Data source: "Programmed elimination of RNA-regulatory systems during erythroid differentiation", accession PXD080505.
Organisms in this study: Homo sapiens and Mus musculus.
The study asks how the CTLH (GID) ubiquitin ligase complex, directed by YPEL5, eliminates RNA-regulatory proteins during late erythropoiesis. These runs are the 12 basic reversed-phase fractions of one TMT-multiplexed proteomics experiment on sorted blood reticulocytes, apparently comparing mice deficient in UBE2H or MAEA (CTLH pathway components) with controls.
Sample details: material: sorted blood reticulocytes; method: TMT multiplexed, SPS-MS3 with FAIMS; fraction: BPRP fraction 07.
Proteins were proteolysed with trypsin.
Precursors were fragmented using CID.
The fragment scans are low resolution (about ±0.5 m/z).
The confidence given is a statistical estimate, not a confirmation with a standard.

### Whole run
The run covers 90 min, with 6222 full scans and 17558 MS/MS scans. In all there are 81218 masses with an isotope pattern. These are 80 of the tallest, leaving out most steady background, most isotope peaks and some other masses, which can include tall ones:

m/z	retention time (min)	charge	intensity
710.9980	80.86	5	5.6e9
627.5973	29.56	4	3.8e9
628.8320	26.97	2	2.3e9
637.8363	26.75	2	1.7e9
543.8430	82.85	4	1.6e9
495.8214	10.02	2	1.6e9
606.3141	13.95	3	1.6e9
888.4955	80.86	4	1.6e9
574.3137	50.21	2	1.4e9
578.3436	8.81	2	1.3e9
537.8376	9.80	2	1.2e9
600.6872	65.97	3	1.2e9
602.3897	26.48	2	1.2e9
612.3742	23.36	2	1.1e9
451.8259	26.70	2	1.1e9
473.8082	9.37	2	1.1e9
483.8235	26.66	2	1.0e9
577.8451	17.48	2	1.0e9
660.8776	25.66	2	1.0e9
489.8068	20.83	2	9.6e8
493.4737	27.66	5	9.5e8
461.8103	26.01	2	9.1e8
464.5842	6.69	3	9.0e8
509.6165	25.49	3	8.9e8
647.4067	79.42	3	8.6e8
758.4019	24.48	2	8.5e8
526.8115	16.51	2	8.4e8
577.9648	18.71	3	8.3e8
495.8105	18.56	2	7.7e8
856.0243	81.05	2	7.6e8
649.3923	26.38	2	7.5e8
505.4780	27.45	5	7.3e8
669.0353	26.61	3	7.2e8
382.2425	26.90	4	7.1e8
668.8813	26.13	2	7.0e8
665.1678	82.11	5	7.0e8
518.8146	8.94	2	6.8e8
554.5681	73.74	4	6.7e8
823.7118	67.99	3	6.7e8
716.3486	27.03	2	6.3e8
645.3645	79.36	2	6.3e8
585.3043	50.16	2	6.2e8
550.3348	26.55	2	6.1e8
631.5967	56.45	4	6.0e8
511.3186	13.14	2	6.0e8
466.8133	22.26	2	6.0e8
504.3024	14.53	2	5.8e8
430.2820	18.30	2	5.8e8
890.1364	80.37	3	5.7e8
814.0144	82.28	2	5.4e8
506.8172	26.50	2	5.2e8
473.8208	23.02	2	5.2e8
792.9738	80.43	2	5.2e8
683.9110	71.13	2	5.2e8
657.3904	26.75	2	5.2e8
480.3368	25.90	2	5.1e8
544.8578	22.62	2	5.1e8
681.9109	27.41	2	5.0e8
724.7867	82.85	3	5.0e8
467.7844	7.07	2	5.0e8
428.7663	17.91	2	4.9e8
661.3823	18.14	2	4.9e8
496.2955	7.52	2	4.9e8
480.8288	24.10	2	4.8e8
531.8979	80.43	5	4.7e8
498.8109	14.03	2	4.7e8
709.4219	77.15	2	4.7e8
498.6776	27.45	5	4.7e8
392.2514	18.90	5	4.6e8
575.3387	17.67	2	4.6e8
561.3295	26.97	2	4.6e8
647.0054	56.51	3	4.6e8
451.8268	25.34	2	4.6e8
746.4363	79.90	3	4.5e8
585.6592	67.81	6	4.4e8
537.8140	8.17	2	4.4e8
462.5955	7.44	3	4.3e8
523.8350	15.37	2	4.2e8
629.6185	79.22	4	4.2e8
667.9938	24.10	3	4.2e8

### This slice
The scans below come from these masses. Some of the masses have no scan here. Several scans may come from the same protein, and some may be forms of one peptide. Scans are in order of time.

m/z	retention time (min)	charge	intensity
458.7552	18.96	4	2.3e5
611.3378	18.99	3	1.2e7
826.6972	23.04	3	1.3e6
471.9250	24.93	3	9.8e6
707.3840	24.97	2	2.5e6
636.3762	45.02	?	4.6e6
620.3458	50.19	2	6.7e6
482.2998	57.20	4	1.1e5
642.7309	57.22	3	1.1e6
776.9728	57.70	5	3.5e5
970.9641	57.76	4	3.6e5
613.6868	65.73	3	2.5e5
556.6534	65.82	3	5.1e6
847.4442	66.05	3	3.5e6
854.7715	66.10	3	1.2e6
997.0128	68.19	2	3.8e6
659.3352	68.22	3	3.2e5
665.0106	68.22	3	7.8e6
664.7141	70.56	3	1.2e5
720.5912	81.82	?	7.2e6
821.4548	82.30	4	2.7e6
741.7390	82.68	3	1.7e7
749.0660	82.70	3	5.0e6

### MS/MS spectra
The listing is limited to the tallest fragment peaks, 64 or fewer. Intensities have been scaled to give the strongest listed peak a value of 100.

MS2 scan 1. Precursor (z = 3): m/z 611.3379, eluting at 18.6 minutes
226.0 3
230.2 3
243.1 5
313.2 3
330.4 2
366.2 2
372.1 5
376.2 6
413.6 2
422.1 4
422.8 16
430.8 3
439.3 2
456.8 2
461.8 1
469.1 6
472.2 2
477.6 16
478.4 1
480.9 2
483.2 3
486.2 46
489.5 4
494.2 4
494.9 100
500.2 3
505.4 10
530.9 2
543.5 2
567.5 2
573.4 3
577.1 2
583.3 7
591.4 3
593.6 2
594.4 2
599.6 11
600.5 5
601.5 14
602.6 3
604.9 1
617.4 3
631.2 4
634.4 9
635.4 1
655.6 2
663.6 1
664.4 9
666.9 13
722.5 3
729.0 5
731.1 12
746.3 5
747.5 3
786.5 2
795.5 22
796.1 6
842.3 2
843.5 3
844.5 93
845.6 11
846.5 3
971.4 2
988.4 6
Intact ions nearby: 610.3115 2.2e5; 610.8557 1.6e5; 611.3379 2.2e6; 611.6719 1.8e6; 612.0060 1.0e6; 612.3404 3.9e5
Peptide call: NQEQMK[TMT6plex]PLEEK[TMT6plex], probability 99%
Protein: 26S proteasome regulatory subunit 4 (Psmc1, P62192)
Annotation: 376.2 y1 +K[TMT6plex], 505.4 y2 +E, 634.4 y3 +E, 844.5 y5 +PL, 422.8 y5^2, 601.5 y6^2 +K[TMT6plex], 666.9 y7^2 +M, 731.1 y8^2 +Q, 795.5 y9^2 +E, 243.1 b2 +NQ, 372.1 b3 +E, 500.2 b4 +Q, 631.2 b5 +M, 988.4 b6 +K[TMT6plex], 494.9 b6^2, 599.6 b8^2 +PL, 664.4 b9^2 +E, 729.0 b10^2 +E, 226.0 b2-17, 483.2 b4-17, 486.2 b6-18^2 or b6-17^2, 635.4 y3+i, 845.6 y5+i

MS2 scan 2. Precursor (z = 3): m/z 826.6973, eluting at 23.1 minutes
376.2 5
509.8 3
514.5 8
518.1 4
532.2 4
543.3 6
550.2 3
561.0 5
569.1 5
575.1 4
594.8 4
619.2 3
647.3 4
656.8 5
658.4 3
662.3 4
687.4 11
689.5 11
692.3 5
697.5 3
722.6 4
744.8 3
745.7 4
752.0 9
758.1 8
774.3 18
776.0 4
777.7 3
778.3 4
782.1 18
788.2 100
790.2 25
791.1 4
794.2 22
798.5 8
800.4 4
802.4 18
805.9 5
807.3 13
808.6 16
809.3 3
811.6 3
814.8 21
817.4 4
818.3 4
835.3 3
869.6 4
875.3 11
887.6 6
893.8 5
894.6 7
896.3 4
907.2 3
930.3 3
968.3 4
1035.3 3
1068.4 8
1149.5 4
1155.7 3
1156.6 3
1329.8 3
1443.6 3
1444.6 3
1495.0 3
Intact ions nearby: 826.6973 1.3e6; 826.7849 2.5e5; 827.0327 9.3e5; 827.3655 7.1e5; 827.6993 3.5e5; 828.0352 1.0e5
Peptide call: [TMT6plex]-DSFIDSSSSSSNC[Carbamidomethyl]TSGSS[Phospho]K[TMT6plex], probability 90%; else [TMT6plex]-DSFIDSSSSSSNC[Carbamidomethyl]TSGS[Phospho]SK[TMT6plex], probability 5%
Same sequence; the site is what is uncertain.
Protein: Ataxin-2 (Atxn2, O70305)
Annotation (first sequence): 376.2 y1 +K[TMT6plex], 543.3 y2 +S[Phospho], 687.4 y4 +GS, 774.3 y5 +S, 875.3 y6 +T, 1035.3 y7 +C[Carbamidomethyl], 1149.5 y8 +N, 662.3 y10^2 +SS, 893.8 y15^2, 692.3 b4, 807.3 b5 +D, 1068.4 b8 +SSS, 1155.7 b9 +S, 1443.6 b12 +SSN, 802.4 b13^2 +C[Carbamidomethyl], 896.3 b15^2 +TS, 532.2 y3-98, 794.2 parent-98^3, 1444.6 b12+i

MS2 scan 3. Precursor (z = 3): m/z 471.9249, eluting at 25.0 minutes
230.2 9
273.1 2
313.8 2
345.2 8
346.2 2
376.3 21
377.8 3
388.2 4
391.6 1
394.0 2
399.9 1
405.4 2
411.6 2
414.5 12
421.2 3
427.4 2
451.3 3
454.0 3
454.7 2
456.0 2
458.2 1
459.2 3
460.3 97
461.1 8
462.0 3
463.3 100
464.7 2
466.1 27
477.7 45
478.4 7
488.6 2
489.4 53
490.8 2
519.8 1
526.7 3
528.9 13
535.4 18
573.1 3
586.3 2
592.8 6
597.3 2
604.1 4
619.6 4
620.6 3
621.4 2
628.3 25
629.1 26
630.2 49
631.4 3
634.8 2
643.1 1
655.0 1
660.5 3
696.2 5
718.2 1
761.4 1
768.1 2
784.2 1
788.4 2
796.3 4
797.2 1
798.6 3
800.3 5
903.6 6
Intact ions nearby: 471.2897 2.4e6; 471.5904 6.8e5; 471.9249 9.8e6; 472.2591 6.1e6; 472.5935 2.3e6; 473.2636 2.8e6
Peptide call: [TMT6plex]-DDLSGADIK[TMT6plex] with a sodium ion in place of a proton (+21.982 Da); the site is not settled, probability 90%
Protein: 26S proteasome regulatory subunit 4 (Psmc1, P62192)
Annotation: 376.3 y1 +K[TMT6plex], 489.4 y2 +I, 377.8 y5^2 +GAD[Cation:Na], 477.7 y7^2 +LS, 535.4 y8^2 +D, 345.2 b1 +[TMT6plex]-D, 460.3 b2 +D, 660.5 b4 +LS, 463.3 b7^2 +GAD[Cation:Na], 466.1 parent-18^3, 461.1 b2+i

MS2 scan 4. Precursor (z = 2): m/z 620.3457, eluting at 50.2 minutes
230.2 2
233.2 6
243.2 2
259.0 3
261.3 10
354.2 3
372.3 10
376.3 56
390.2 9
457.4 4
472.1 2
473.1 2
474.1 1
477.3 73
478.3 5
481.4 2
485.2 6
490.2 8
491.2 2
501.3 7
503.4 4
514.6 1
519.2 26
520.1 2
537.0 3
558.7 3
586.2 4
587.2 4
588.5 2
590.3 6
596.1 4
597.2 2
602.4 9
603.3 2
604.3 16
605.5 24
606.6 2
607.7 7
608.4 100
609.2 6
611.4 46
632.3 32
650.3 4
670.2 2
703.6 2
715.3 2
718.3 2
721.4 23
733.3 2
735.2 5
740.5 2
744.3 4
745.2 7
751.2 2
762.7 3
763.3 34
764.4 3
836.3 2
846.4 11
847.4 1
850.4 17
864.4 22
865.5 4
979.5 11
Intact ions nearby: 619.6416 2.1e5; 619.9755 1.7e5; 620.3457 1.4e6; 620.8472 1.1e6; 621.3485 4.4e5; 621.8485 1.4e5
Peptide call: FLEEIMTK[TMT6plex], probability 99%
Protein: Inosine-5'-monophosphate dehydrogenase 2 (Impdh2, P24547)
Annotation: 376.3 y1 +K[TMT6plex], 477.3 y2 +T, 608.4 y3 +M, 721.4 y4 +I, 850.4 y5 +E, 979.5 y6 +E, 490.2 y6^2, 261.3 b2 +FL, 390.2 b3 +E, 519.2 b4 +E, 632.3 b5 +I, 763.3 b6 +M, 864.4 b7 +T, 590.3 y3-18, 372.3 b3-18, 501.3 b4-18, 846.4 b7-18, 233.2 a2, 604.3 a5, 611.4 parent-18^2, 478.3 y2+i, 520.1 b4+i, 609.2 y3+i, 764.4 b6+i, 847.4 b7-18+i, 865.5 b7+i

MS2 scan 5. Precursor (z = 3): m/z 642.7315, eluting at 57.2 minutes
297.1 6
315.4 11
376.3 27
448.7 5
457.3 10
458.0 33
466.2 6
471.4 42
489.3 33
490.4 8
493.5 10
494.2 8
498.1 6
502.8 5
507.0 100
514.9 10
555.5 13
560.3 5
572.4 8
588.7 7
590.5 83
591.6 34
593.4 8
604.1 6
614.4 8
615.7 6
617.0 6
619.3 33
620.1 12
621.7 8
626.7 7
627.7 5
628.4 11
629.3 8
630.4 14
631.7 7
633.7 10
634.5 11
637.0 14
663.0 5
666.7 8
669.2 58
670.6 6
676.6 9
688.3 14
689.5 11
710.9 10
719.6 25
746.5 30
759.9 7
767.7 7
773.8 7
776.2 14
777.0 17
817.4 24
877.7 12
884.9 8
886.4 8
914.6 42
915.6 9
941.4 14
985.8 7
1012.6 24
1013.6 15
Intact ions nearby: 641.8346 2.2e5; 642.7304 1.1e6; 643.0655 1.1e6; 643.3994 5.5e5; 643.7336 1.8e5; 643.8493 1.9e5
Peptide call: [TMT6plex]-REDLVVAPAGVTLK[TMT6plex], probability 99%
Protein: Inosine-5'-monophosphate dehydrogenase 2 (Impdh2, P24547)
Annotation: 376.3 y1 +K[TMT6plex], 489.3 y2 +L, 590.5 y3 +T, 746.5 y5 +GV, 817.4 y6 +A, 914.6 y7 +P, 458.0 y7^2, 493.5 y8^2 +A, 630.4 b3 +[TMT6plex]-RED, 941.4 b6 +LVV, 1012.6 b7 +A, 507.0 b7^2, 555.5 b8^2 +P, 619.3 b10^2 +AG, 669.2 b11^2 +V, 719.6 b12^2 +T, 776.2 b13^2 +L, 572.4 y3-18, 471.4 b6^2 or y2-18, 637.0 parent-18^3, 490.4 y2+i, 591.6 y3+i, 915.6 y7+i, 1013.6 b7+i

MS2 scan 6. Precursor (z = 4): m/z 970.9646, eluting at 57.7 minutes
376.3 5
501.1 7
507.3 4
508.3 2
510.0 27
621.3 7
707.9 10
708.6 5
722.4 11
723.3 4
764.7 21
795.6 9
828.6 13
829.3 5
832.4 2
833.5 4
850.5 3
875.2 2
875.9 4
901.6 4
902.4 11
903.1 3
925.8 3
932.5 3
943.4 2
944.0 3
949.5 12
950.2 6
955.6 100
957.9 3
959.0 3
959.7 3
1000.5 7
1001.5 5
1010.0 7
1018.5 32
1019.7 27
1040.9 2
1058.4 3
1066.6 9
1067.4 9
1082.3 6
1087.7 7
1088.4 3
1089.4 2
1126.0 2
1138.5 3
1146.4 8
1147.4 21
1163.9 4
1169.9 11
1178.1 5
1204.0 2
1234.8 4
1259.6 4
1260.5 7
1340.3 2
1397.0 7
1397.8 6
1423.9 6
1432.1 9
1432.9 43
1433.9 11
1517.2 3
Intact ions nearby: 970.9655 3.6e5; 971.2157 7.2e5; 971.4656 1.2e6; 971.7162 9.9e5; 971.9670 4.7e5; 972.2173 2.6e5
Peptide call: [TMT6plex]-AEEEDLRNEVLQFNTNC[Carbamidomethyl]PEC[Carbamidomethyl]NAPAQTNMK[TMT6plex], probability 99%
Protein: Zinc finger protein ZPR1 (Zpr1, Q62384)
Annotation: 376.3 y1 +K[TMT6plex], 507.3 y2 +M, 621.3 y3 +N, 722.4 y4 +T, 850.5 y5 +Q, 1018.5 y7 +PA, 510.0 y7^2, 795.6 y12^2, 932.5 y14^2 +NC[Carbamidomethyl], 707.9 b10^2, 764.7 b11^2 +L, 828.6 b12^2 +Q, 902.4 b13^2 +F, 1066.6 b16^2 +NTN, 1146.4 b17^2 +C[Carbamidomethyl], 1259.6 b19^2 +PE, 1432.1 b22^2 +C[Carbamidomethyl]NA, 832.4 y5-18, 833.5 y5-17, 723.3 y4+i

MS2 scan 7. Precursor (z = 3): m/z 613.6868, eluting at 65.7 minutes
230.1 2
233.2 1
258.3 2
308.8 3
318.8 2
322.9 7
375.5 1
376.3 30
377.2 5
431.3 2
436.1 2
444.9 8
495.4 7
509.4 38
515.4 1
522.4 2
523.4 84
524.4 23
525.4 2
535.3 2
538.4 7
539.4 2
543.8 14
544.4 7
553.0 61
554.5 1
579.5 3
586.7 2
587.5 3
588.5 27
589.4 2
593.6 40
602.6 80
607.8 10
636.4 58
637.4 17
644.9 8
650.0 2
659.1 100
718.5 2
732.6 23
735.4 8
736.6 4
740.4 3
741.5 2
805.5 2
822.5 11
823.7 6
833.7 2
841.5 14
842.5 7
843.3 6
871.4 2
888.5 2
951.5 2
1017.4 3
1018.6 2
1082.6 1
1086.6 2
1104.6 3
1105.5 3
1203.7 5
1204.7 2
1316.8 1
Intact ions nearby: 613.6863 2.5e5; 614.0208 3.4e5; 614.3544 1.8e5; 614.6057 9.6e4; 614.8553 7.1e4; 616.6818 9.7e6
Peptide call: [TMT6plex]-REEIMESVLFK[TMT6plex], probability 99%
Protein: Ataxin-2 (Atxn2, O70305)
Annotation: 376.3 y1 +K[TMT6plex], 523.4 y2 +F, 636.4 y3 +L, 735.4 y4 +V, 822.5 y5 +S, 951.5 y6 +E, 1082.6 y7 +M, 322.9 b3^2 +[TMT6plex]-REE, 888.5 b5 +IM, 444.9 b5^2, 1017.4 b6 +E, 509.4 b6^2, 1104.6 b7 +S, 553.0 b7^2, 1203.7 b8 +V, 602.6 b8^2, 1316.8 b9 +L, 659.1 b9^2, 732.6 b10^2 +F, 740.4 b4-17, 543.8 b7-18^2, 607.8 parent-18^3, 377.2 y1+i, 524.4 y2+i, 637.4 y3+i, 736.6 y4+i, 823.7 y5+i, 1018.6 b6+i, 1105.5 b7+i, 1204.7 b8+i

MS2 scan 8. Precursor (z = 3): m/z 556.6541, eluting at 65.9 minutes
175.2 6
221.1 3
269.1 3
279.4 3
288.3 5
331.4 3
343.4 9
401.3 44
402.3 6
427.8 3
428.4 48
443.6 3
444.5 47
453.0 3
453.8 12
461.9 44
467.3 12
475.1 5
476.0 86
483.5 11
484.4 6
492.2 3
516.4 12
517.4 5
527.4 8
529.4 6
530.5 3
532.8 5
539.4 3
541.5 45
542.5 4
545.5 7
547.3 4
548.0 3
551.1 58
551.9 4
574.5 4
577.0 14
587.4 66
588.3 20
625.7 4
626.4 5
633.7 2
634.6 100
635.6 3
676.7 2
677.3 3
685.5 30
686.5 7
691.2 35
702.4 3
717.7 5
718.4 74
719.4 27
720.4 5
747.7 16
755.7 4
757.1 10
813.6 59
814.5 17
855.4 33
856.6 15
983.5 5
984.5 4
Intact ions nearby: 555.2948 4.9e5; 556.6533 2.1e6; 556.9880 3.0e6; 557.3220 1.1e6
Peptide call: [TMT6plex]-TLLQQHMADLLR, probability 99%
Protein: E3 ubiquitin-protein ligase RNF123 (Rnf123, Q5XPI3)
Annotation: 175.2 y1 +R, 288.3 y2 +L, 401.3 y3 +L, 516.4 y4 +D, 587.4 y5 +A, 718.4 y6 +M, 855.4 y7 +H, 428.4 y7^2, 983.5 y8 +Q, 492.2 y8^2, 331.4 b1 +[TMT6plex]-T, 685.5 b4 +LLQ, 343.4 b4^2, 813.6 b5 +Q, 476.0 b6^2 +H, 541.5 b7^2 +M, 577.0 b8^2 +A, 634.6 b9^2 +D, 691.2 b10^2 +L, 747.7 b11^2 +L, 483.5 y8-18^2, 539.4 b3-18, 529.4 a3, 467.3 b6-17^2 or b6-18^2, 402.3 y3+i, 517.4 y4+i, 588.3 y5+i, 686.5 b4+i, 719.4 y6+i, 814.5 b5+i, 984.5 y8+i

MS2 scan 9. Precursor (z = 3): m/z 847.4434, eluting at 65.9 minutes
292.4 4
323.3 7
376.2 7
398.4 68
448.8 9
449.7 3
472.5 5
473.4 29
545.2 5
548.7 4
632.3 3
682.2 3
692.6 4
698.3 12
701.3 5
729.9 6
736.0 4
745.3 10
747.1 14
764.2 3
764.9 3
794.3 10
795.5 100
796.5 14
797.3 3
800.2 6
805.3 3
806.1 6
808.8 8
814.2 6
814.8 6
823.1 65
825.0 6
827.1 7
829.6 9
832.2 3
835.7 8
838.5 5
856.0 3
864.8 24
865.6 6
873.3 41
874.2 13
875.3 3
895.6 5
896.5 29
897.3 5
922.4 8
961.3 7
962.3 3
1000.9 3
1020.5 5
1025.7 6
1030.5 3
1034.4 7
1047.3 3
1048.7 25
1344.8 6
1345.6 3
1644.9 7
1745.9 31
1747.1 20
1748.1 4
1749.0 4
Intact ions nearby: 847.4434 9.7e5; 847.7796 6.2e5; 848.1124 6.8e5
Peptide call: [TMT6plex]-EWSLESSPAQNWTPPQPK[TMT6plex], probability 99%
Protein: ADP-ribosylation factor GTPase-activating protein 1 (Arfgap1, Q9EPJ9)
Annotation: 376.2 y1 +K[TMT6plex], 473.4 y2 +P, 795.5 y5 +PPQ, 398.4 y5^2, 896.5 y6 +T, 448.8 y6^2, 747.1 y11^2, 545.2 b2 +[TMT6plex]-EW, 632.3 b3 +S, 745.3 b4 +L, 1048.7 b7 +ESS, 1344.8 b10 +PAQ, 729.9 b11^2 +N, 1644.9 b12 +W, 823.1 b12^2, 1745.9 b13 +T, 873.3 b13^2, 1034.4 b16^2 +PPQ, 825.0 y13-18^2, 1030.5 b7-18, 1025.7 b16-18^2, 1020.5 a7, 698.3 y4 or y10^2, 796.5 y5+i, 897.3 y6+i, 1345.6 b10+i, 1747.1 b13+i

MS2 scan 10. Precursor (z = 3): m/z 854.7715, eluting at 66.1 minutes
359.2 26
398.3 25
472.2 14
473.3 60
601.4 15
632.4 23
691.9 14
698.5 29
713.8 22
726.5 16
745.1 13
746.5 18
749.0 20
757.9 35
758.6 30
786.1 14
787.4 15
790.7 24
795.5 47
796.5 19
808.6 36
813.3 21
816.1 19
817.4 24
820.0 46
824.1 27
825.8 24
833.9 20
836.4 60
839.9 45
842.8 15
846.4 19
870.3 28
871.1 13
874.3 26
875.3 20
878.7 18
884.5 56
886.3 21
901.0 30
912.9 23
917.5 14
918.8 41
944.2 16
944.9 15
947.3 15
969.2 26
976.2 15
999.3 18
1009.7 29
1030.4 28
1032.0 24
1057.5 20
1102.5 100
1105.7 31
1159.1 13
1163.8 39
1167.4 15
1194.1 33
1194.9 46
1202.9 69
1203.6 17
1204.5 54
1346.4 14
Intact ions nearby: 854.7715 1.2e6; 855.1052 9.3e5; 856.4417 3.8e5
Compared with scan 9, this peptide measures about 21.98 Da heavier. The peaks in common include that scan's b3, y2, y5 and y5^2. Moved by the same mass, divided by the ion's charge: scan 9's b13^2 to 884.5.
Peptide call: [TMT6plex]-EWSLESSPAQNWTPPQPK[TMT6plex] with a sodium ion in place of a proton (+21.982 Da); the site is not settled, probability 90%
Protein: ADP-ribosylation factor GTPase-activating protein 1 (Arfgap1, Q9EPJ9)
Annotation: 473.3 y2 +PK[TMT6plex], 601.4 y3 +Q, 795.5 y5 +PP, 398.3 y5^2, 790.7 y12^2, 1009.7 y16^2, 1102.5 y17^2 +W, 359.2 b1 +[TMT6plex]-E, 632.4 b3 +WS, 1167.4 b8, 884.5 b13^2, 698.5 y4 or y10^2, 833.9 y13^2 or b12^2, 796.5 y5+i

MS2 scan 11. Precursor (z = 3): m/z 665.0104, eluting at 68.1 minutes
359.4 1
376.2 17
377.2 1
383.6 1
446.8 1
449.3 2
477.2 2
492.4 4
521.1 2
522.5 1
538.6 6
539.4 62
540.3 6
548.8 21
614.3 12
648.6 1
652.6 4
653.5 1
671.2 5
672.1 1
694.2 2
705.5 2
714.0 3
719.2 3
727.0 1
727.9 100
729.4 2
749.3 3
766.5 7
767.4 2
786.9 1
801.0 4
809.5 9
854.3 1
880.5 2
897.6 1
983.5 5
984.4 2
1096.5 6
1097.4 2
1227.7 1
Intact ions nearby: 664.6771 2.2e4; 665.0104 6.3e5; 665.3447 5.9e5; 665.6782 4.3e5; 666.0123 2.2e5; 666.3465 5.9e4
Peptide call: [TMT6plex]-EYTAC[Carbamidomethyl]ELMNIYK[TMT6plex], probability 99%
Protein: Phenylalanine--tRNA ligase beta subunit (Farsb, Q9WUA2)
Annotation: 376.2 y1 +K[TMT6plex], 539.4 y2 +Y, 652.6 y3 +I, 766.5 y4 +N, 449.3 y5^2 +M, 983.5 b6, 492.4 b6^2, 1096.5 b7 +L, 548.8 b7^2, 614.3 b8^2 +M, 671.2 b9^2 +N, 727.9 b10^2 +I, 809.5 b11^2 +Y, 377.2 y1+i, 540.3 y2+i, 653.5 y3+i, 767.4 y4+i, 984.4 b6+i, 1097.4 b7+i

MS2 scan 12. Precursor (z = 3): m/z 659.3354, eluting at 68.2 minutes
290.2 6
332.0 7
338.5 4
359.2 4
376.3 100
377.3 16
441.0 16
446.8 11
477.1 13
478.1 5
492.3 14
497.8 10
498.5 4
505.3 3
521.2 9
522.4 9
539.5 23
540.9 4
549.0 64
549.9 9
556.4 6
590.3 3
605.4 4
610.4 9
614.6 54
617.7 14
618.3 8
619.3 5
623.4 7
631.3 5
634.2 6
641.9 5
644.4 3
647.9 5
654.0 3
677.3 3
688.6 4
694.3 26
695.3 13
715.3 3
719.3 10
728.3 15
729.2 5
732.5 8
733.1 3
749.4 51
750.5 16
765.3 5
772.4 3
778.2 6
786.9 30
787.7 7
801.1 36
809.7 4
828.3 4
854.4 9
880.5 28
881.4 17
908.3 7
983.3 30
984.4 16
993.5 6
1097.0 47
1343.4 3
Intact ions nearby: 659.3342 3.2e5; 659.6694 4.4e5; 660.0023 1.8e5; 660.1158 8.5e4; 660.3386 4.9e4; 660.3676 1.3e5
Compared with scan 11, the neutral mass is about 17.02 Da lighter. Shared peaks include that scan's b6, b6^2, b7^2, b8^2, y1 and y2. Moved by the same mass, divided by the ion's charge: scan 11's b11^2 to 801.1, y4 to 749.4, y5^2 to 441.0.
Peptide call: [TMT6plex]-EYTAC[Carbamidomethyl]ELMN[Ammonia-loss]IYK[TMT6plex], probability 70%
Protein: Phenylalanine--tRNA ligase beta subunit (Farsb, Q9WUA2), if the peptide is right
Annotation: 376.3 y1 +K[TMT6plex], 539.5 y2 +Y, 749.4 y4 +N[Ammonia-loss]I, 880.5 y5 +M, 441.0 y5^2, 993.5 y6 +L, 497.8 y6^2, 641.9 y8^2 +C[Carbamidomethyl]E, 728.3 y10^2 +TA, 809.7 y11^2 +Y, 623.4 b3 +[TMT6plex]-EYT, 694.3 b4 +A, 854.4 b5 +C[Carbamidomethyl], 983.3 b6 +E, 492.3 b6^2, 549.0 b7^2 +L, 614.6 b8^2 +M, 801.1 b11^2 +N[Ammonia-loss]IY, 521.2 y2-18, 732.5 y4-17, 522.4 b2 or y2-17, 377.3 y1+i, 695.3 b4+i, 750.5 y4+i, 881.4 y5+i, 984.4 b6+i

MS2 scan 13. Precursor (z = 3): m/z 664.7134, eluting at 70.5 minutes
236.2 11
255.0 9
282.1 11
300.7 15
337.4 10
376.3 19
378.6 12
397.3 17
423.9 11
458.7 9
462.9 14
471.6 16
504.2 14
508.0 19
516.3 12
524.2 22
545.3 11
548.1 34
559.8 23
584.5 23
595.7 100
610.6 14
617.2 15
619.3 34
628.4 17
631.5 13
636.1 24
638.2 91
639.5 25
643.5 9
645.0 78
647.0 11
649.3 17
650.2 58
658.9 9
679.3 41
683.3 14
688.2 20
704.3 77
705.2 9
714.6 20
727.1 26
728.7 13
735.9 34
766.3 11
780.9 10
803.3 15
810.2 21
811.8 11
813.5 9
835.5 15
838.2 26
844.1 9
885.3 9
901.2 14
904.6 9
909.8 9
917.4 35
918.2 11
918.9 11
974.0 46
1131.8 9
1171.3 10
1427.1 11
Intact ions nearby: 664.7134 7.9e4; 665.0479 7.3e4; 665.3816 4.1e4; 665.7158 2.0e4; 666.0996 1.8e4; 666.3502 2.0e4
Peptide call: not identified

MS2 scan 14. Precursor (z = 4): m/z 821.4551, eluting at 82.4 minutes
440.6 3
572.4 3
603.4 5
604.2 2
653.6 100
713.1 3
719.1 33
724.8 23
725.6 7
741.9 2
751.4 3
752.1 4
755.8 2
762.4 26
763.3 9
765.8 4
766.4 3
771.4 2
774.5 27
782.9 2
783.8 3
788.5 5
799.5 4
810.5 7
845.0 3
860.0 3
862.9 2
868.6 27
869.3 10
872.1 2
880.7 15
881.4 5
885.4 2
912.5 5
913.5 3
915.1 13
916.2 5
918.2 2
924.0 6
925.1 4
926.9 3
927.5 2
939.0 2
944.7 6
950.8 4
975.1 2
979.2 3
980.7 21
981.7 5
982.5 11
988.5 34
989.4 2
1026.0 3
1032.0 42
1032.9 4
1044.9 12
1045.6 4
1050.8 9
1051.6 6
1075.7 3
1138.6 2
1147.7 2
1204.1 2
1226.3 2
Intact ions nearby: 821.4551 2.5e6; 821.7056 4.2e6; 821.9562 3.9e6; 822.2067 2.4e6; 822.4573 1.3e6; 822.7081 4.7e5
Peptide call: [TMT6plex]-PLYPVIYDSNGVVLSMPPIINGNHSK[TMT6plex], probability 90%
Protein: Phenylalanine--tRNA ligase beta subunit (Farsb, Q9WUA2)
Annotation: 771.4 y5, 885.4 y6 +N, 653.6 y10^2, 719.1 y11^2 +M, 762.4 y12^2 +S, 868.6 y14^2 +VL, 918.2 y15^2 +V, 603.4 b3 +[TMT6plex]-PLY, 799.5 b5 +PV, 912.5 b6 +I, 1075.7 b7 +Y, 724.8 b11^2, 774.5 b12^2 +V, 880.7 b14^2 +VL, 915.1 b15-18^2, 604.2 b3+i, 913.5 b6+i

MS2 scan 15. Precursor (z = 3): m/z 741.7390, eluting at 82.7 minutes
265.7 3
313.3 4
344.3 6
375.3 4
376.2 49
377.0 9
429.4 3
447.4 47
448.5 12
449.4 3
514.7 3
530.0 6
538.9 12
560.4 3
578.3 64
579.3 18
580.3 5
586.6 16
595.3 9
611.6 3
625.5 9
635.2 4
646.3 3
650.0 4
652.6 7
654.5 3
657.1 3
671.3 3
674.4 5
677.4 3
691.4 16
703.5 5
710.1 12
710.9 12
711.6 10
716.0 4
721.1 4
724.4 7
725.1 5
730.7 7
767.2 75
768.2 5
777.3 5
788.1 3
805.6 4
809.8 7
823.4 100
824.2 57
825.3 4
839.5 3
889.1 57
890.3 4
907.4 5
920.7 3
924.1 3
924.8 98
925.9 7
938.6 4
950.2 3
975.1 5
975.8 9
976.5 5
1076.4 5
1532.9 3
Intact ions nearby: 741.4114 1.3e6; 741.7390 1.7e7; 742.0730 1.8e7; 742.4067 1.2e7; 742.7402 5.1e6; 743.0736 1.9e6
Peptide call: [TMT6plex]-MTLADDVTLDDLIMAK[TMT6plex], probability 99%
Protein: 26S proteasome regulatory subunit 4 (Psmc1, P62192)
Annotation: 376.2 y1 +K[TMT6plex], 447.4 y2 +A, 578.3 y3 +M, 691.4 y4 +I, 646.3 b4, 975.8 b7 +DDV, 1076.4 b8 +T, 538.9 b8^2, 595.3 b9^2 +L, 710.1 b11^2 +DD, 1532.9 b12 +L, 767.2 b12^2, 823.4 b13^2 +I, 889.1 b14^2 +M, 924.8 b15^2 +A, 429.4 y2-18, 560.4 y3-18, 586.6 b9-18^2, 448.5 y2+i, 579.3 y3+i

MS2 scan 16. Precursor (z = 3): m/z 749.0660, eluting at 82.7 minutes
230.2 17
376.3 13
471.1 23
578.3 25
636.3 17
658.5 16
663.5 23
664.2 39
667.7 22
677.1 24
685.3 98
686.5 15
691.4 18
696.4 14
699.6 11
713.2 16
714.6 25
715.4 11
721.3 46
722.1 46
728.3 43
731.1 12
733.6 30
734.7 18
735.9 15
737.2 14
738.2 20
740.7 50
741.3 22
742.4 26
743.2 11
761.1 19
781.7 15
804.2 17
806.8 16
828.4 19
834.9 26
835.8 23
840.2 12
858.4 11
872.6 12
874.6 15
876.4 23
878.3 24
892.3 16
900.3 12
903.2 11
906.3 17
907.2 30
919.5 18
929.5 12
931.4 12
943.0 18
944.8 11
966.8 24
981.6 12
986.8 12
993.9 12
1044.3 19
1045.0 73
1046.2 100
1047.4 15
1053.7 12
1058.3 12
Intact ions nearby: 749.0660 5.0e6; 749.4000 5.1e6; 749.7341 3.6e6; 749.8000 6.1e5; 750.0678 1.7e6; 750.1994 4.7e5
Relative to scan 15, this peptide measures about 21.98 Da heavier. Recurring here: scan 15's y1, y3 and y4. Moved by the same mass, divided by the ion's charge: that scan's b11^2 to 721.3.
Peptide call: [TMT6plex]-MTLADDVTLDDLIMAK[TMT6plex] and a sodium ion in place of a proton (+21.982 Da), position not fixed by the fragments, probability 90%
Protein: 26S proteasome regulatory subunit 4 (Psmc1, P62192)
Annotation: 376.3 y1 +K[TMT6plex], 578.3 y3 +MA, 691.4 y4 +I, 919.5 y6 +DL, 685.3 y10^2, 943.0 y15^2, 876.4 b6, 664.2 b10^2, 721.3 b11^2 +D, 858.4 b6-18

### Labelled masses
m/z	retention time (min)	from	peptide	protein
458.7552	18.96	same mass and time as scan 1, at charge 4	NQEQMK[TMT6plex]PLEEK[TMT6plex]	Psmc1
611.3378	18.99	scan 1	NQEQMK[TMT6plex]PLEEK[TMT6plex]	Psmc1
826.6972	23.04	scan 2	[TMT6plex]-DSFIDSSSSSSNC[Carbamidomethyl]TSGSS[Phospho]K[TMT6plex] (site uncertain)	Atxn2
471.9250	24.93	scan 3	[TMT6plex]-DDLSGADIK[TMT6plex] plus a sodium ion in place of a proton (+21.982 Da), site not determined	Psmc1
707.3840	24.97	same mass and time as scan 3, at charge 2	[TMT6plex]-DDLSGADIK[TMT6plex] and a sodium ion in place of a proton (+21.982 Da), position not fixed by the fragments	Psmc1
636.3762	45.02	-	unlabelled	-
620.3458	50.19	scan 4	FLEEIMTK[TMT6plex]	Impdh2
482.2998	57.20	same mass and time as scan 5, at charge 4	[TMT6plex]-REDLVVAPAGVTLK[TMT6plex]	Impdh2
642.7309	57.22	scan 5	[TMT6plex]-REDLVVAPAGVTLK[TMT6plex]	Impdh2
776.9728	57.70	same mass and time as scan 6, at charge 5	[TMT6plex]-AEEEDLRNEVLQFNTNC[Carbamidomethyl]PEC[Carbamidomethyl]NAPAQTNMK[TMT6plex]	Zpr1
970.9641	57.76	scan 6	[TMT6plex]-AEEEDLRNEVLQFNTNC[Carbamidomethyl]PEC[Carbamidomethyl]NAPAQTNMK[TMT6plex]	Zpr1
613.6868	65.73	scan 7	[TMT6plex]-REEIMESVLFK[TMT6plex]	Atxn2
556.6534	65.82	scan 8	[TMT6plex]-TLLQQHMADLLR	Rnf123
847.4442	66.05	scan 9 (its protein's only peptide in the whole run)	[TMT6plex]-EWSLESSPAQNWTPPQPK[TMT6plex]	Arfgap1 (rests on one peptide)
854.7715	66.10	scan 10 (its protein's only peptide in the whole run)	[TMT6plex]-EWSLESSPAQNWTPPQPK[TMT6plex] and a sodium ion in place of a proton (+21.982 Da), position not fixed by the fragments	Arfgap1 (rests on one peptide)
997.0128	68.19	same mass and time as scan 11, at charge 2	[TMT6plex]-EYTAC[Carbamidomethyl]ELMNIYK[TMT6plex]	Farsb
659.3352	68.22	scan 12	[TMT6plex]-EYTAC[Carbamidomethyl]ELMN[Ammonia-loss]IYK[TMT6plex] (uncertain)	Farsb, if the peptide is right
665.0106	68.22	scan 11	[TMT6plex]-EYTAC[Carbamidomethyl]ELMNIYK[TMT6plex]	Farsb
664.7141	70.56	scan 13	unlabelled	-
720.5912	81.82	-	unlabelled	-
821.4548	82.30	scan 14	[TMT6plex]-PLYPVIYDSNGVVLSMPPIINGNHSK[TMT6plex]	Farsb
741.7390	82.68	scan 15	[TMT6plex]-MTLADDVTLDDLIMAK[TMT6plex]	Psmc1
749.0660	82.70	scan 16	[TMT6plex]-MTLADDVTLDDLIMAK[TMT6plex] + a sodium ion in place of a proton (+21.982 Da) (site open)	Psmc1

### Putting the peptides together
- Scans 1, 3, 15 and 16: 3 peptides of 26S proteasome regulatory subunit 4 (Psmc1, P62192). These scans cover residues 81-91 and 372-396 of its 440 residues.
- Scans 2 and 7: 2 peptides of Ataxin-2 (Atxn2, O70305). These scans cover residues 291-301 and 811-829 of its 1285 residues.
- Scans 4 and 5: 2 peptides of Inosine-5'-monophosphate dehydrogenase 2 (Impdh2, P24547). These scans cover residues 174-195 of its 514 residues.
- Scans 11 and 14: 2 peptides of Phenylalanine--tRNA ligase beta subunit (Farsb, Q9WUA2). These scans cover residues 191-202 and 218-243 of its 589 residues. Scan 12 may belong here too.